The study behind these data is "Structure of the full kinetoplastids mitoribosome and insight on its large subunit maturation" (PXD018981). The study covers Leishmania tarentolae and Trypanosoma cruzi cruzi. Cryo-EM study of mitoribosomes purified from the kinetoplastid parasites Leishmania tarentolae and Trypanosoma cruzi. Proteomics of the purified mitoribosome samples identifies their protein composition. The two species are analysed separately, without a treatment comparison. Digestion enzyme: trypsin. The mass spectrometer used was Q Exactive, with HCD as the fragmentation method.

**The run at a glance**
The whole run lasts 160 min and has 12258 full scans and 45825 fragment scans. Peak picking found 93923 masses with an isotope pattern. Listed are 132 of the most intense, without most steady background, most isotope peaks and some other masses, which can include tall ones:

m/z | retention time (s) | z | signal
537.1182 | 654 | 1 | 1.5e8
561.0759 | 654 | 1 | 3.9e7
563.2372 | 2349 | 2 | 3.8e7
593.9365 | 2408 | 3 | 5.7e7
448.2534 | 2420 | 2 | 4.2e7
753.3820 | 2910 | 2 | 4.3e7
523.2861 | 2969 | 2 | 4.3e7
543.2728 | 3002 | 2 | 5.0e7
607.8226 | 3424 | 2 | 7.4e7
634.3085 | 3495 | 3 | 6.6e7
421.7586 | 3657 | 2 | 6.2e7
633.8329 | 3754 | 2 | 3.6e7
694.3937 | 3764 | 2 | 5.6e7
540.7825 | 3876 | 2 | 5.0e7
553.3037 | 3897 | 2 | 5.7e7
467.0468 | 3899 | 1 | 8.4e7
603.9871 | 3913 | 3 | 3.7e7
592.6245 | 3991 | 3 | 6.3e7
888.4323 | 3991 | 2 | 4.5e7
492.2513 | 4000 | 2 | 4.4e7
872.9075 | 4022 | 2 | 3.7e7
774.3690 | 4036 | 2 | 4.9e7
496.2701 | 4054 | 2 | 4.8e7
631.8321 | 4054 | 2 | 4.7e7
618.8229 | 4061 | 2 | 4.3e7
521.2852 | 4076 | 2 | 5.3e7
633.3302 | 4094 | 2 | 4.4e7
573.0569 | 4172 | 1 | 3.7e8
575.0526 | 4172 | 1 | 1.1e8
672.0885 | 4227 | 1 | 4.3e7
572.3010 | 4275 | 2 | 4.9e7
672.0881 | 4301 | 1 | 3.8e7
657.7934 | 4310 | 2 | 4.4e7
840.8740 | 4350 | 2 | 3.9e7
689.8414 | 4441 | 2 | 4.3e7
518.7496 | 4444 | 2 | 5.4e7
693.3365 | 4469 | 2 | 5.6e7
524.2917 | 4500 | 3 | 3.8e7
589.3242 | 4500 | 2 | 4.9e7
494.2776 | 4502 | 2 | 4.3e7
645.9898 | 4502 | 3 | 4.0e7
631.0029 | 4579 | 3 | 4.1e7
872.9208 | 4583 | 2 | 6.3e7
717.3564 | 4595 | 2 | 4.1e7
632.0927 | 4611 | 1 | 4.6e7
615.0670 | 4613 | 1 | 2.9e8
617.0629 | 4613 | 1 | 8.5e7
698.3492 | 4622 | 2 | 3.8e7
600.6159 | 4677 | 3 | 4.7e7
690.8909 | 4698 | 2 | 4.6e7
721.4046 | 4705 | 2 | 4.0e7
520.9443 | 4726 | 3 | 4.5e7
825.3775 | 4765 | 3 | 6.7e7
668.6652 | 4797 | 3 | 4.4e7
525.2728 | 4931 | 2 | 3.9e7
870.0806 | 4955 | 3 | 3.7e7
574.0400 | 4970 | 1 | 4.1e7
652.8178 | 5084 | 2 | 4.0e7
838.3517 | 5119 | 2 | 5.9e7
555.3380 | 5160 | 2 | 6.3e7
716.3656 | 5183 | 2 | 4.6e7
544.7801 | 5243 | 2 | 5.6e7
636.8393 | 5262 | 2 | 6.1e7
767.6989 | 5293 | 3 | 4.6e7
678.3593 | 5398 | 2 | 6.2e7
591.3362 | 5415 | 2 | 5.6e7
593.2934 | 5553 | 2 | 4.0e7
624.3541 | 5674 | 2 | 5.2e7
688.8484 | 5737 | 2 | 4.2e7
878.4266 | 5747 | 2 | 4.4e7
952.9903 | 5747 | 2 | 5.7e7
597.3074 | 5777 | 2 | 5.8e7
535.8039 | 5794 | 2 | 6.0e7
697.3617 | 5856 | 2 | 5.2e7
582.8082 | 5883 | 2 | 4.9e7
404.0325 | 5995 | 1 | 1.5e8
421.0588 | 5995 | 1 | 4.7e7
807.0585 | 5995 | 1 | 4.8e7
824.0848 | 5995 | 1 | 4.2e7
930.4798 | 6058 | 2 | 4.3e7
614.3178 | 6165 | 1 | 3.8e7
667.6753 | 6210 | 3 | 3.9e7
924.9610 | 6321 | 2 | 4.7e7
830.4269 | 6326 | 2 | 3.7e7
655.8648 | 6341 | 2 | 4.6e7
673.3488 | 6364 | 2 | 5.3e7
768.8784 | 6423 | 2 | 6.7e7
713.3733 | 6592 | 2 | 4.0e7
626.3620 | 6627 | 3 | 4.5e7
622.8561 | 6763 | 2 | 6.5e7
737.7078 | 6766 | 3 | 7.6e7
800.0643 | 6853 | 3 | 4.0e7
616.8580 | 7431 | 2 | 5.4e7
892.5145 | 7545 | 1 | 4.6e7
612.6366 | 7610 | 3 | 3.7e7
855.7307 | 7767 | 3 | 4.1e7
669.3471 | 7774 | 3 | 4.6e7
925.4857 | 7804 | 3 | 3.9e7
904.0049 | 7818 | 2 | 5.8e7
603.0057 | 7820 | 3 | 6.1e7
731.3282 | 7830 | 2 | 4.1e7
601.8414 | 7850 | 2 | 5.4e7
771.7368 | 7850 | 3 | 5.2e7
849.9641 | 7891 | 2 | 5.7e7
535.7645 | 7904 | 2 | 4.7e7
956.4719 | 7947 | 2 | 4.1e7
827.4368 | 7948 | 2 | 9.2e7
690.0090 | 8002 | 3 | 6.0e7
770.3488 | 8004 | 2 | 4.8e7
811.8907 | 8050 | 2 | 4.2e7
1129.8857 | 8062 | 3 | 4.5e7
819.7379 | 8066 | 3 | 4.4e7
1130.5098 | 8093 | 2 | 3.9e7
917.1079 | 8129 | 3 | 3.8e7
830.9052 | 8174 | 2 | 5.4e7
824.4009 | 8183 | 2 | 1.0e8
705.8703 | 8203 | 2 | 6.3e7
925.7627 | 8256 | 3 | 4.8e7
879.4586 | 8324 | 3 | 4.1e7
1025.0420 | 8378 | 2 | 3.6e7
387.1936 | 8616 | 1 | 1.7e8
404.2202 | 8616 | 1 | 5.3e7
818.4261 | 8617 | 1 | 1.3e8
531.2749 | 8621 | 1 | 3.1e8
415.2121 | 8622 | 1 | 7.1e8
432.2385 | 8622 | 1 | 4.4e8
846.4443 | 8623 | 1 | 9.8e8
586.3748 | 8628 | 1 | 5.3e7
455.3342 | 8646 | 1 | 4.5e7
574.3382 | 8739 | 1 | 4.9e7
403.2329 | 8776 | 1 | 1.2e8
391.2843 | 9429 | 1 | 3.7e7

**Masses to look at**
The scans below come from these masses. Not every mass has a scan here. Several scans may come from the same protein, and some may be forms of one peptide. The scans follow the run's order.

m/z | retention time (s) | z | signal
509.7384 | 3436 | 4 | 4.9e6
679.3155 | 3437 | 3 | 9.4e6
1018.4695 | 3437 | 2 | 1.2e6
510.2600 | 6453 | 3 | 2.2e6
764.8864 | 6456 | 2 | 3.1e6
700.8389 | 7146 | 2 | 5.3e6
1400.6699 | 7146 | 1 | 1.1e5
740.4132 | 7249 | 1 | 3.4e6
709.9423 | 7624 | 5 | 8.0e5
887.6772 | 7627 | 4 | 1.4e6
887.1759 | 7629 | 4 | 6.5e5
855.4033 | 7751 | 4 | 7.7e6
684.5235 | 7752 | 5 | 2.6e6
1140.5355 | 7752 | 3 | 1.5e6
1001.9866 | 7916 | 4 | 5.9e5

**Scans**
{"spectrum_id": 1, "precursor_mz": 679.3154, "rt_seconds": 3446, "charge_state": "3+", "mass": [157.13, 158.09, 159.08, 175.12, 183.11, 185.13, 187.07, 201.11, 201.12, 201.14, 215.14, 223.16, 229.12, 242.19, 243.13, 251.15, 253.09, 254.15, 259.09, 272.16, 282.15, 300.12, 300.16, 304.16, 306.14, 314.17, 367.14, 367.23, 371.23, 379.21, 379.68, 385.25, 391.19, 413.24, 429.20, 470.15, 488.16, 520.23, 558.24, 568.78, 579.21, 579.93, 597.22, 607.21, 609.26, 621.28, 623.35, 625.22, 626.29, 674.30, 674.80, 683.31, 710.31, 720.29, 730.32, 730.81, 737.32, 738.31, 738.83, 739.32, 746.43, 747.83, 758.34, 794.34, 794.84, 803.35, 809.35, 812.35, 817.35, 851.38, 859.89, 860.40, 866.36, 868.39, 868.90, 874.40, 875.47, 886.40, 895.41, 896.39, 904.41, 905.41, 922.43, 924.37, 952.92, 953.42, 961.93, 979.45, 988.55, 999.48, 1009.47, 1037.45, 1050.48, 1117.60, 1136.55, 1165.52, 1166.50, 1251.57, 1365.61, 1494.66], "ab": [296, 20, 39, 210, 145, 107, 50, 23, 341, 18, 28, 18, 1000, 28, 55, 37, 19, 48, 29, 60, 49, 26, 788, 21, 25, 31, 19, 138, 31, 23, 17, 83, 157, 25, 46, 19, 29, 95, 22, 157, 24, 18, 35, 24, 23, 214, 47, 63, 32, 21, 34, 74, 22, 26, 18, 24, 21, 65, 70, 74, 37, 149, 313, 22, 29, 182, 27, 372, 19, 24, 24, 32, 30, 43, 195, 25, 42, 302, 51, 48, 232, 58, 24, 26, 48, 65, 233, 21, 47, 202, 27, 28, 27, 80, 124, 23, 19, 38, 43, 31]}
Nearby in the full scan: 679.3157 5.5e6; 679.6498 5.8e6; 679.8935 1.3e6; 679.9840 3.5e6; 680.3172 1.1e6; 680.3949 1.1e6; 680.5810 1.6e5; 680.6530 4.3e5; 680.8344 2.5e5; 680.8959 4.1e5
Hits:
  IDAIEENDHLQHTESER (high)
Annotation:
175.12 y1
304.16 y2
391.19 y3
520.23 y4
621.28 y5
758.34 y6
379.68 y6(2+)
886.40 y7
999.48 y8
1136.55 y9
568.78 y9(2+)
1251.57 y10
626.29 y10(2+)
1365.61 y11
683.31 y11(2+)
1494.66 y12
747.83 y12(2+)
812.35 y13(2+)
868.90 y14(2+)
904.41 y15(2+)
961.93 y16(2+)
229.12 b2
300.16 b3
413.24 b4
1037.45 b9
158.09 y1-17
868.39 y7-18
674.80 y11-17(2+)
738.83 y12-18(2+)
739.32 y12-17(2+)
803.35 y13-18(2+)
859.89 y14-18(2+)
895.41 y15-18(2+)
952.92 y16-18(2+)
953.42 y16-17(2+)
282.15 b3-18
201.12 a2
272.16 a3
385.25 a4
157.13 internal AI-28
159.08 internal DA-28
185.13 internal AI
187.07 internal DA
215.14 internal IE-28
223.16 internal HL-28
243.13 internal IE
251.15 internal HL
253.09 internal DH
259.09 internal EE
314.17 internal AIE
367.14 internal NDH
379.21 internal HLQ
429.20 internal DAIE
488.16 internal EEND

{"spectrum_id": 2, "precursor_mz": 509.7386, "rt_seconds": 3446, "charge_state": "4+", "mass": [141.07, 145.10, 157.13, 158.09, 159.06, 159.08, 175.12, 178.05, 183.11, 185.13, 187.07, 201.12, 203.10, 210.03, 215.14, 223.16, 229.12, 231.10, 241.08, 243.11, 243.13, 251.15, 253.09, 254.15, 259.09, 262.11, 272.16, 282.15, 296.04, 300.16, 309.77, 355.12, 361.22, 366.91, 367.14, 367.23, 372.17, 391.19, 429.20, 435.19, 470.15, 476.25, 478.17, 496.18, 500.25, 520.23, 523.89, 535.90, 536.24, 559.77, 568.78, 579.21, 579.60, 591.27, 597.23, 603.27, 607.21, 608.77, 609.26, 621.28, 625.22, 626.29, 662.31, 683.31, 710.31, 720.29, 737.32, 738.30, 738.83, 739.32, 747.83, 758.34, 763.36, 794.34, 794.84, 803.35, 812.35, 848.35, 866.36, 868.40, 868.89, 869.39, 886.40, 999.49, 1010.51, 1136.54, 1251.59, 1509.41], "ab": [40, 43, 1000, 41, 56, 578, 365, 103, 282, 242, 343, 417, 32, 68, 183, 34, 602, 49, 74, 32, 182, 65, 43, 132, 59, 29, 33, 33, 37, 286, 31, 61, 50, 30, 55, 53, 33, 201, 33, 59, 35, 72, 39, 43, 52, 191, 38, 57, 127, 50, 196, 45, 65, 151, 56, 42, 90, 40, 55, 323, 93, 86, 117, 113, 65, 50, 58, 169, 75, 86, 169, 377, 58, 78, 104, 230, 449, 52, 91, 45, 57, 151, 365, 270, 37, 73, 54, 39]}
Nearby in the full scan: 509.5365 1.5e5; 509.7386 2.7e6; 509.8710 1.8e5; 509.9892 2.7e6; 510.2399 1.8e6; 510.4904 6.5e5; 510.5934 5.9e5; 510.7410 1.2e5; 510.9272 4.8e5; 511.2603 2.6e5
The same neutral mass as scan 1, in a different charge state and at about the same time. Recurring here: scan 1's y7, y8, y9, y9(2+), y10(2+), y11(2+), y12(2+) and y13(2+).
Hits:
  IDAIEENDHLQHTESER (high)
Annotation:
175.12 y1
391.19 y3
520.23 y4
621.28 y5
758.34 y6
886.40 y7
999.49 y8
500.25 y8(2+)
1136.54 y9
568.78 y9(2+)
626.29 y10(2+)
683.31 y11(2+)
747.83 y12(2+)
812.35 y13(2+)
579.60 y14(3+)
603.27 y15(3+)
229.12 b2
300.16 b3
158.09 y1-17
868.40 y7-18
435.19 y7-17(2+)
559.77 y9-18(2+)
738.83 y12-18(2+)
739.32 y12-17(2+)
803.35 y13-18(2+)
282.15 b3-18
201.12 a2
272.16 a3
157.13 internal AI-28
159.08 internal DA-28
185.13 internal AI
187.07 internal DA
203.10 internal TE-28
215.14 internal IE-28
223.16 internal HL-28
231.10 internal TE
241.08 internal EE-18
243.13 internal IE
251.15 internal HL
253.09 internal DH
259.09 internal EE
367.14 internal NDH
372.17 internal IEE
429.20 internal DAIE
496.18 internal ENDH

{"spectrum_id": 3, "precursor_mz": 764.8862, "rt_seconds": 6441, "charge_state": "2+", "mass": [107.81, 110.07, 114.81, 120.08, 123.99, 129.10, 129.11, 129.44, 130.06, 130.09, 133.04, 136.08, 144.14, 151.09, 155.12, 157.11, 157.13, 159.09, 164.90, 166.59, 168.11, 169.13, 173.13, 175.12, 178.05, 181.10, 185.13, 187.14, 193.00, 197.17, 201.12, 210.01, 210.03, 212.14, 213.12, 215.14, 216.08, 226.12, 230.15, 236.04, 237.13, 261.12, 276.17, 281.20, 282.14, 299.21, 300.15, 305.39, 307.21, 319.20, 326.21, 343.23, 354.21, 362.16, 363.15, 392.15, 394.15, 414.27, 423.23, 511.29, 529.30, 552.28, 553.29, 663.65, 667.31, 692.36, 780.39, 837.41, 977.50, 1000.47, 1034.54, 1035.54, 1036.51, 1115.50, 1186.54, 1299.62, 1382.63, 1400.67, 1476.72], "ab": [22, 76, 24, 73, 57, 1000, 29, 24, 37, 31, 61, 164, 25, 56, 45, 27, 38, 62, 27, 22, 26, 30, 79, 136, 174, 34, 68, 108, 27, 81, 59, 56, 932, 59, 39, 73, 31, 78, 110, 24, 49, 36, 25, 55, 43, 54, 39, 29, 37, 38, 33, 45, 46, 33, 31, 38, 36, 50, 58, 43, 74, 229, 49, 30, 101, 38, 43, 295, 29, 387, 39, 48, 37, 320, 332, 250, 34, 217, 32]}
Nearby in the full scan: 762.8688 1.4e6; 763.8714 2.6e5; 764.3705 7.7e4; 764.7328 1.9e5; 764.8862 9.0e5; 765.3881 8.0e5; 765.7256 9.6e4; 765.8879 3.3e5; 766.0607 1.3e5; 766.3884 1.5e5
Hits:
  KTLADYGIDEFTR (high)
Annotation:
175.12 y1
276.17 y2
423.23 y3
552.28 y4
667.31 y5
780.39 y6
837.41 y7
1000.47 y8
1115.50 y9
1186.54 y10
1299.62 y11
1400.67 y12
230.15 b2
343.23 b3
414.27 b4
529.30 b5
692.36 b6
977.50 b9
157.11 y1-18
212.14 b2-18
213.12 b2-17
326.21 b3-17
511.29 b5-18
157.13 internal LA-28
185.13 internal LA
187.14 internal TL-28
215.14 internal TL
300.15 internal LAD
120.08 imm(F)
129.11 imm(R)
136.08 imm(Y)

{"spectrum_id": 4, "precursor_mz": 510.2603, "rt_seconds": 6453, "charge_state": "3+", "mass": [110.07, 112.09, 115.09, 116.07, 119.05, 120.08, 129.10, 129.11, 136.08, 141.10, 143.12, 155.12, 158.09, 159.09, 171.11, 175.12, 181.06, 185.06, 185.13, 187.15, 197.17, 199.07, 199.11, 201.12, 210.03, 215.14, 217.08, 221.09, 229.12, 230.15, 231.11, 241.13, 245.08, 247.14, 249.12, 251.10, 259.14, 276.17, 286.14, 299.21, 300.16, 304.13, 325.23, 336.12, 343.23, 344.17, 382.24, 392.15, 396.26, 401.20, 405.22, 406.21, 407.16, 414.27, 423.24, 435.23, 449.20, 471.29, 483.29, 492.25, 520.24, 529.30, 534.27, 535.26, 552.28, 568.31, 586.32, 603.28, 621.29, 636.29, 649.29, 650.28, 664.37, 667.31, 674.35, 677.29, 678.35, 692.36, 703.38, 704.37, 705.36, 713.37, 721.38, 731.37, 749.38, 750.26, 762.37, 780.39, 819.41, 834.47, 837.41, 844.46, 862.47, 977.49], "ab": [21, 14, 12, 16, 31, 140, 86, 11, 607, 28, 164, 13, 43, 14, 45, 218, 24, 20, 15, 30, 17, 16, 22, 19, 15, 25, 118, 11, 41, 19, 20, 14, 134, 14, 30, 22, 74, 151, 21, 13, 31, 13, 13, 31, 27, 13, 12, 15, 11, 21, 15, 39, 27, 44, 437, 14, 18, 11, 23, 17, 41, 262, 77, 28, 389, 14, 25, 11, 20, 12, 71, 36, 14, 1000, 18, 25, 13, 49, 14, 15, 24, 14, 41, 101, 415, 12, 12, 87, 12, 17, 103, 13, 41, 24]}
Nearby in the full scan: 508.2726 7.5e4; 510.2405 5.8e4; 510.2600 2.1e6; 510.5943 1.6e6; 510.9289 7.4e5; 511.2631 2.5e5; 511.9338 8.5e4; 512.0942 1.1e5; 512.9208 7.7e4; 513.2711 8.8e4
The same neutral mass as scan 3, at another charge and at about the same time. Recurring here: that scan's b9, y1, y2, y3, y4, y5, y6 and y7.
Hits:
  KTLADYGIDEFTR (high)
Annotation:
175.12 y1
276.17 y2
423.24 y3
552.28 y4
667.31 y5
780.39 y6
837.41 y7
230.15 b2
343.23 b3
414.27 b4
529.30 b5
692.36 b6
749.38 b7
862.47 b8
977.49 b9
158.09 y1-17
259.14 y2-17
406.21 y3-17
534.27 y4-18
649.29 y5-18
650.28 y5-17
762.37 y6-18
819.41 y7-18
325.23 b3-18
396.26 b4-18
674.35 b6-18
731.37 b7-18
844.46 b8-18
664.37 a6
721.38 a7
834.47 a8
143.12 internal GI-28
171.11 internal GI
185.13 internal LA
187.15 internal TL-28
201.12 internal ID-28
215.14 internal TL
217.08 internal DE-28
221.09 internal YG
229.12 internal ID
231.11 internal FT-18
245.08 internal DE
249.12 internal FT
286.14 internal GID
300.16 internal LAD
336.12 internal DYG
392.15 internal DEF
401.20 internal TLAD
407.16 internal ADYG
449.20 internal DYGI
112.09 imm(R-17)
120.08 imm(F)
129.11 imm(R)
136.08 imm(Y)

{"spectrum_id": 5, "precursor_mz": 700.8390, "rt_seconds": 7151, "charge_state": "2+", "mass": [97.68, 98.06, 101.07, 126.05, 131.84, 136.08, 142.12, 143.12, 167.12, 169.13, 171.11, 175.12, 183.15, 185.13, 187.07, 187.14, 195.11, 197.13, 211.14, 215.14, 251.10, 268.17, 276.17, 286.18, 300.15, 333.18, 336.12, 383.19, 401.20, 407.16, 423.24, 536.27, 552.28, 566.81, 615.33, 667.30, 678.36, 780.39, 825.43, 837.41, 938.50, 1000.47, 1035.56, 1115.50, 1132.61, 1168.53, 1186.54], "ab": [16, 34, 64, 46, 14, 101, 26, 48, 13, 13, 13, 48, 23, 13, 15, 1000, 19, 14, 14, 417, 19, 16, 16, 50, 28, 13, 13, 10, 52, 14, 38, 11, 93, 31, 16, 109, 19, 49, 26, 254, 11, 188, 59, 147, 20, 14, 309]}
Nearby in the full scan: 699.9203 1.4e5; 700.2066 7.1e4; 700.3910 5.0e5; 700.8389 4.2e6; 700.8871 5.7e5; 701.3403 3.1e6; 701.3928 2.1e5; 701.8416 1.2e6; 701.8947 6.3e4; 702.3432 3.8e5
Against scan 3, this peptide measures about 128.09 Da lighter. The peaks in common include that scan's y3, y4, y5, y6, y7, y8, y9 and y10. Shifted by that mass: that scan's b3 to 215.14 (b2 here), b4 to 286.18 (b3 here), b5 to 401.20 (b4 here).
Hits:
  TLADYGIDEFTR (high)
Annotation:
175.12 y1
276.17 y2
423.24 y3
552.28 y4
667.30 y5
780.39 y6
837.41 y7
1000.47 y8
1115.50 y9
1186.54 y10
215.14 b2
286.18 b3
401.20 b4
1168.53 y10-18
197.13 b2-18
268.17 b3-18
383.19 b4-18
187.14 a2
185.13 internal LA
187.07 internal AD
300.15 internal LAD
336.12 internal DYG
407.16 internal ADYG
136.08 imm(Y)
Looks chimeric with: AVPPPLFGYPVSR/2 at m/z 700.39, with b2 171.11, y6 678.36, y7 825.43, y8 938.50, y9 1035.56, y10 1132.61

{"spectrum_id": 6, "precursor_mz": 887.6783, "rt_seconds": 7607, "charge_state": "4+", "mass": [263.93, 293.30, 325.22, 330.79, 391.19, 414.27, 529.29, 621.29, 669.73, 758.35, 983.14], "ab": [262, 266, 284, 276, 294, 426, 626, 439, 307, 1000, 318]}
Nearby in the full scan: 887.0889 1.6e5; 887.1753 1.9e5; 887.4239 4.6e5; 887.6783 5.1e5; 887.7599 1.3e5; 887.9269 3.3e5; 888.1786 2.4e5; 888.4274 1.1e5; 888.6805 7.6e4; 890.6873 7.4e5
Hits:
  KTLADYGIDEFTRIDAIEENDHLQHTESER selected as M+2 (low)
Annotation:
391.19 y3
621.29 y5
758.35 y6
414.27 b4
529.29 b5
325.22 b3-18

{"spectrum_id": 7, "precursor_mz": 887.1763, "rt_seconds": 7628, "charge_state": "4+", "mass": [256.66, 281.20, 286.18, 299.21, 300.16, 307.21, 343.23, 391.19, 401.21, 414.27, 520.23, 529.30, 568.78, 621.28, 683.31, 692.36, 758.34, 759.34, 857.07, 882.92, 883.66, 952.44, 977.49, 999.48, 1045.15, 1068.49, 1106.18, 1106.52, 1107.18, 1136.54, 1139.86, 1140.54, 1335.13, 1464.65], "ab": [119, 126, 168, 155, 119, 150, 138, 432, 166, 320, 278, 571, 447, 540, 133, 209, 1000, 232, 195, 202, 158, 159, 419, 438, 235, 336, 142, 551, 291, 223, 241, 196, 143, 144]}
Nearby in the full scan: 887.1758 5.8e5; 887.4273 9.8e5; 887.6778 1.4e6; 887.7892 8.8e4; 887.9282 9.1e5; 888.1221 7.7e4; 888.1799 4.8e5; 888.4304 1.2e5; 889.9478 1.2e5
Against scan 2, this peptide measures about 1509.75 Da heavier. Shared peaks include scan 2's y3, y4, y5, y6, y8, y9, y9(2+) and y11(2+).
Hits:
  KTLADYGIDEFTRIDAIEENDHLQHTESER (high)
Annotation:
391.19 y3
520.23 y4
621.28 y5
758.34 y6
999.48 y8
1136.54 y9
568.78 y9(2+)
683.31 y11(2+)
857.07 y21(3+)
1068.49 y27(3+)
1106.18 y28(3+)
1139.86 y29(3+)
343.23 b3
414.27 b4
529.30 b5
692.36 b6
977.49 b9
1106.52 b10
882.92 p-17(4+)
286.18 internal TLA
300.16 internal LAD
401.21 internal TLAD

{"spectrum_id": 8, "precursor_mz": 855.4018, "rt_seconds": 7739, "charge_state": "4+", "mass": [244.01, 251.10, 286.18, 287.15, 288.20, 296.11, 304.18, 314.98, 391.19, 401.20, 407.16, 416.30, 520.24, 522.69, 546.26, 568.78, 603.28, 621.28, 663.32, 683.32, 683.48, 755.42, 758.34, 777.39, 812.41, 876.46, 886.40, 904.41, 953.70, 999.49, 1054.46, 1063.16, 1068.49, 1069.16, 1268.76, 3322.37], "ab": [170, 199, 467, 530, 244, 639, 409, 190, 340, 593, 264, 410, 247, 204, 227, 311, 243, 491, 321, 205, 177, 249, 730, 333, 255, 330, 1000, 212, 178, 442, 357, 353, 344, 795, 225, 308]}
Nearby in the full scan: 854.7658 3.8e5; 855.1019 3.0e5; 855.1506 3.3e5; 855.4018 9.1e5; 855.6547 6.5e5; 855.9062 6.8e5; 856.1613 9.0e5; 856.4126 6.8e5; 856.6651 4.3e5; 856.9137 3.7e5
Hits:
  TLADYGIDEFTRIDAIEENDHLQHTESER selected as M+1 (fairly high)
Annotation:
391.19 y3
520.24 y4
758.34 y6
886.40 y7
999.49 y8
568.78 y9(2+)
683.32 y11(2+)
904.41 y15(2+)
603.28 y15(3+)
1068.49 y27(3+)
286.18 b3
401.20 b4
621.28 b6
546.26 b5-18
407.16 internal ADYG

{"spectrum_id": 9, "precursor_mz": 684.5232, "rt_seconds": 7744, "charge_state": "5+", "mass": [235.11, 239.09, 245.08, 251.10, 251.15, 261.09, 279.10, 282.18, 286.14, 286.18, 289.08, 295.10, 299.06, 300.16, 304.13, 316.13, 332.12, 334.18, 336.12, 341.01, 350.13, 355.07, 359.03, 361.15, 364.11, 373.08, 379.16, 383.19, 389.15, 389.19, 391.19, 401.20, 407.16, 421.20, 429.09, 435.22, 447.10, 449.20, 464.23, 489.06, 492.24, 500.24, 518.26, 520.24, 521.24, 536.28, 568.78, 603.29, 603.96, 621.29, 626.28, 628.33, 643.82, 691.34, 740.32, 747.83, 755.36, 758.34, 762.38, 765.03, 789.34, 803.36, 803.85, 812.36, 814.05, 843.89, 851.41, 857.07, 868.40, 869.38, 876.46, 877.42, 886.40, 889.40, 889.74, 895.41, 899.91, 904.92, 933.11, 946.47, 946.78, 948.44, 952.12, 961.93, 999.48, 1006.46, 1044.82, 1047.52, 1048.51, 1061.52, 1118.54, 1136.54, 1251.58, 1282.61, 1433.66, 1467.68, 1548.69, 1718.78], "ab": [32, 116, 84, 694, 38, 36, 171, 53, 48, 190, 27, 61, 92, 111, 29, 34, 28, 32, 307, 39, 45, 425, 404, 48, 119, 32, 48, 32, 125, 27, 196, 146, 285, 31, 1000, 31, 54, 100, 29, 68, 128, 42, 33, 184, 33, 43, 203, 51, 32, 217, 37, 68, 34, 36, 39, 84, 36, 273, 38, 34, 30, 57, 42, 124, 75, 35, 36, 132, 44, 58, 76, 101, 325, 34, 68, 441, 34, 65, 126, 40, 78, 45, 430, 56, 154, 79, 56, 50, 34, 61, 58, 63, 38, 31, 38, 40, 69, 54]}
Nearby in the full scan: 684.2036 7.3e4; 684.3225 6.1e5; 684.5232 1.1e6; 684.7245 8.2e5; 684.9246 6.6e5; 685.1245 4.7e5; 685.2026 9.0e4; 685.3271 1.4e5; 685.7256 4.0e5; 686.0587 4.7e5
Hits:
  TLADYGIDEFTRIDAIEENDHLQHTESER selected as M+1 (high)
Annotation:
391.19 y3
520.24 y4
758.34 y6
886.40 y7
999.48 y8
500.24 y8(2+)
1136.54 y9
568.78 y9(2+)
1251.58 y10
626.28 y10(2+)
747.83 y12(2+)
812.36 y13(2+)
603.29 y15(3+)
961.93 y16(2+)
765.03 y19(3+)
814.05 y20(3+)
857.07 y21(3+)
895.41 y22(3+)
952.12 y24(3+)
1006.46 y25(3+)
1044.82 y26(3+)
286.18 b3
401.20 b4
621.29 b6
933.11 b24(3+)
740.32 y6-18
868.40 y7-18
869.38 y7-17
1118.54 y9-18
1718.78 y14-18
383.19 b4-18
245.08 internal DE
251.10 internal DY-28
251.15 internal HL
279.10 internal DY
286.14 internal GID
300.16 internal LAD
334.18 internal YGI
336.12 internal DYG
350.13 internal ADY
407.16 internal ADYG
449.20 internal DYGI

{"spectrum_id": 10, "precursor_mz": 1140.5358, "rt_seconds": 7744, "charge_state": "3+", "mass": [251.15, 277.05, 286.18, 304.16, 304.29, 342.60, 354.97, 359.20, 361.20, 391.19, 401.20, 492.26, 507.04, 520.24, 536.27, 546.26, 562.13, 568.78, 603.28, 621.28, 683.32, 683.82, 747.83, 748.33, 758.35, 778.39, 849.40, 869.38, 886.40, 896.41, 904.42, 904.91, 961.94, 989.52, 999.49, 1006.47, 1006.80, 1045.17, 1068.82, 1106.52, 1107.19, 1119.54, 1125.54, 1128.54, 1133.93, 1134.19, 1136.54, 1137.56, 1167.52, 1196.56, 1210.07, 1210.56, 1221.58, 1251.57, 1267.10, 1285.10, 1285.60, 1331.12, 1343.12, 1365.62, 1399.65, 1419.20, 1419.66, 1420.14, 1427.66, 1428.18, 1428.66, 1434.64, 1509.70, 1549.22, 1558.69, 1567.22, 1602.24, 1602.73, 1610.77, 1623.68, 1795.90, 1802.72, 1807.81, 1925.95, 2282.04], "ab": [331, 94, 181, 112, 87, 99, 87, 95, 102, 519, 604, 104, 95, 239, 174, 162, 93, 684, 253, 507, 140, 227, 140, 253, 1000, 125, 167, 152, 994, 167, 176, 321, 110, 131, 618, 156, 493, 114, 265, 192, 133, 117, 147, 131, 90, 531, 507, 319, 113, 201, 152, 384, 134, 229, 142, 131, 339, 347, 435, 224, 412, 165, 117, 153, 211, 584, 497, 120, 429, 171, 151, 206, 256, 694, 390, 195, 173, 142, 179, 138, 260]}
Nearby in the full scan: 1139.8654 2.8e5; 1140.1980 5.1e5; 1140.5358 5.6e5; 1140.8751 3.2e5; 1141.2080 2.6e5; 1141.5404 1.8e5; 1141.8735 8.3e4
Hits:
  TLADYGIDEFTRIDAIEEN(+0.98)DHLQHTESER selected as M+1 (low)
  TLADYGIDEFTRIDAIEENDHLQHTESER selected as M+2 (very low)
The 1 Da shift has two readings: isotope or deamidation.
Annotation (first sequence):
304.16 y2
391.19 y3
520.24 y4
758.35 y6
886.40 y7
999.49 y8
1136.54 y9
568.78 y9(2+)
1251.57 y10
683.82 y11(2+)
748.33 y12(2+)
869.38 y14(2+)
904.91 y15(2+)
1285.60 y21(2+)
1343.12 y22(2+)
1428.18 y24(2+)
1509.70 y25(2+)
1567.22 y26(2+)
1602.73 y27(2+)
1068.82 y27(3+)
1106.52 y28(3+)
286.18 b3
401.20 b4
621.28 b6
849.40 b8
1610.77 b14
1210.56 b21(2+)
1267.10 b22(2+)
1331.12 b23(2+)
1399.65 b24(2+)
896.41 y15-17(2+)
1419.66 y24-17(2+)
1558.69 y26-17(2+)
546.26 b5-18
603.28 b6-18
1365.62 b12-17
683.32 b12-17(2+)
1549.22 b27-18(2+)
1134.19 p-18(3+)
251.15 internal HL

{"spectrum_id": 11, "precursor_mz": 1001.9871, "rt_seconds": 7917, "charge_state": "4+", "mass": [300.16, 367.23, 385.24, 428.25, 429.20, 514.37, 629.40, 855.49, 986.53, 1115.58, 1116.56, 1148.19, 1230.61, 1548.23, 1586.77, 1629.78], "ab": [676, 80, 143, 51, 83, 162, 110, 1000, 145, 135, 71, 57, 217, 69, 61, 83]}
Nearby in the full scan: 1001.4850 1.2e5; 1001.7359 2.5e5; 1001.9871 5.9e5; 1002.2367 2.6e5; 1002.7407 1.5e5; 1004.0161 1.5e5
Hits:
  IDAIEENDHLQHTESERLKDWNVDEMPEDLLLR selected as M+2 (fairly high)
Annotation:
514.37 y4
629.40 y5
855.49 y7
428.25 y7(2+)
986.53 y8
1115.58 y9
1230.61 y10
300.16 b3
429.20 internal DAIE

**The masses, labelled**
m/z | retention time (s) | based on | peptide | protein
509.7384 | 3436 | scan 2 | IDAIEENDHLQHTESER | Ubiquitin-like domain-containing protein (A0A640KJV3)
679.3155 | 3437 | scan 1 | IDAIEENDHLQHTESER | Ubiquitin-like domain-containing protein (A0A640KJV3)
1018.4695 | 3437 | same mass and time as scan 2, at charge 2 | IDAIEENDHLQHTESER | Ubiquitin-like domain-containing protein (A0A640KJV3)
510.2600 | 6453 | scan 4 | KTLADYGIDEFTR | Ubiquitin-like domain-containing protein (A0A640KJV3)
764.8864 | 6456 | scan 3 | KTLADYGIDEFTR | Ubiquitin-like domain-containing protein (A0A640KJV3)
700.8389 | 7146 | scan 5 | TLADYGIDEFTR | Ubiquitin-like domain-containing protein (A0A640KJV3)
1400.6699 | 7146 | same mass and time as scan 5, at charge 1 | TLADYGIDEFTR | Ubiquitin-like domain-containing protein (A0A640KJV3)
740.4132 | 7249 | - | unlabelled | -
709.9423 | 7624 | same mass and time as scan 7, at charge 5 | KTLADYGIDEFTRIDAIEENDHLQHTESER | Ubiquitin-like domain-containing protein (A0A640KJV3)
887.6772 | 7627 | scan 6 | KTLADYGIDEFTRIDAIEENDHLQHTESER selected as M+2 (uncertain) | Ubiquitin-like domain-containing protein (A0A640KJV3), if the peptide is right
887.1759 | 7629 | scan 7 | KTLADYGIDEFTRIDAIEENDHLQHTESER | Ubiquitin-like domain-containing protein (A0A640KJV3)
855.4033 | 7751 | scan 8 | TLADYGIDEFTRIDAIEENDHLQHTESER selected as M+1 | Ubiquitin-like domain-containing protein (A0A640KJV3)
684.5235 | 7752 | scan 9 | TLADYGIDEFTRIDAIEENDHLQHTESER selected as M+1 | Ubiquitin-like domain-containing protein (A0A640KJV3)
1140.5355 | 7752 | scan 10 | TLADYGIDEFTRIDAIEEN(+0.98)DHLQHTESER selected as M+1 (uncertain) | Ubiquitin-like domain-containing protein (A0A640KJV3)
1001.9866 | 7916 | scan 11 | IDAIEENDHLQHTESERLKDWNVDEMPEDLLLR selected as M+2 | Ubiquitin-like domain-containing protein (A0A640KJV3)

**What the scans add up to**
- Scans 1, 2, 3, 4, 5, 7, 8, 9, 10 and 11: 6 peptides of Ubiquitin-like domain-containing protein (LtaPh_2522800, A0A640KJV3). These scans cover residues 153-198 of its 236 residues. Scan 6 may belong here too.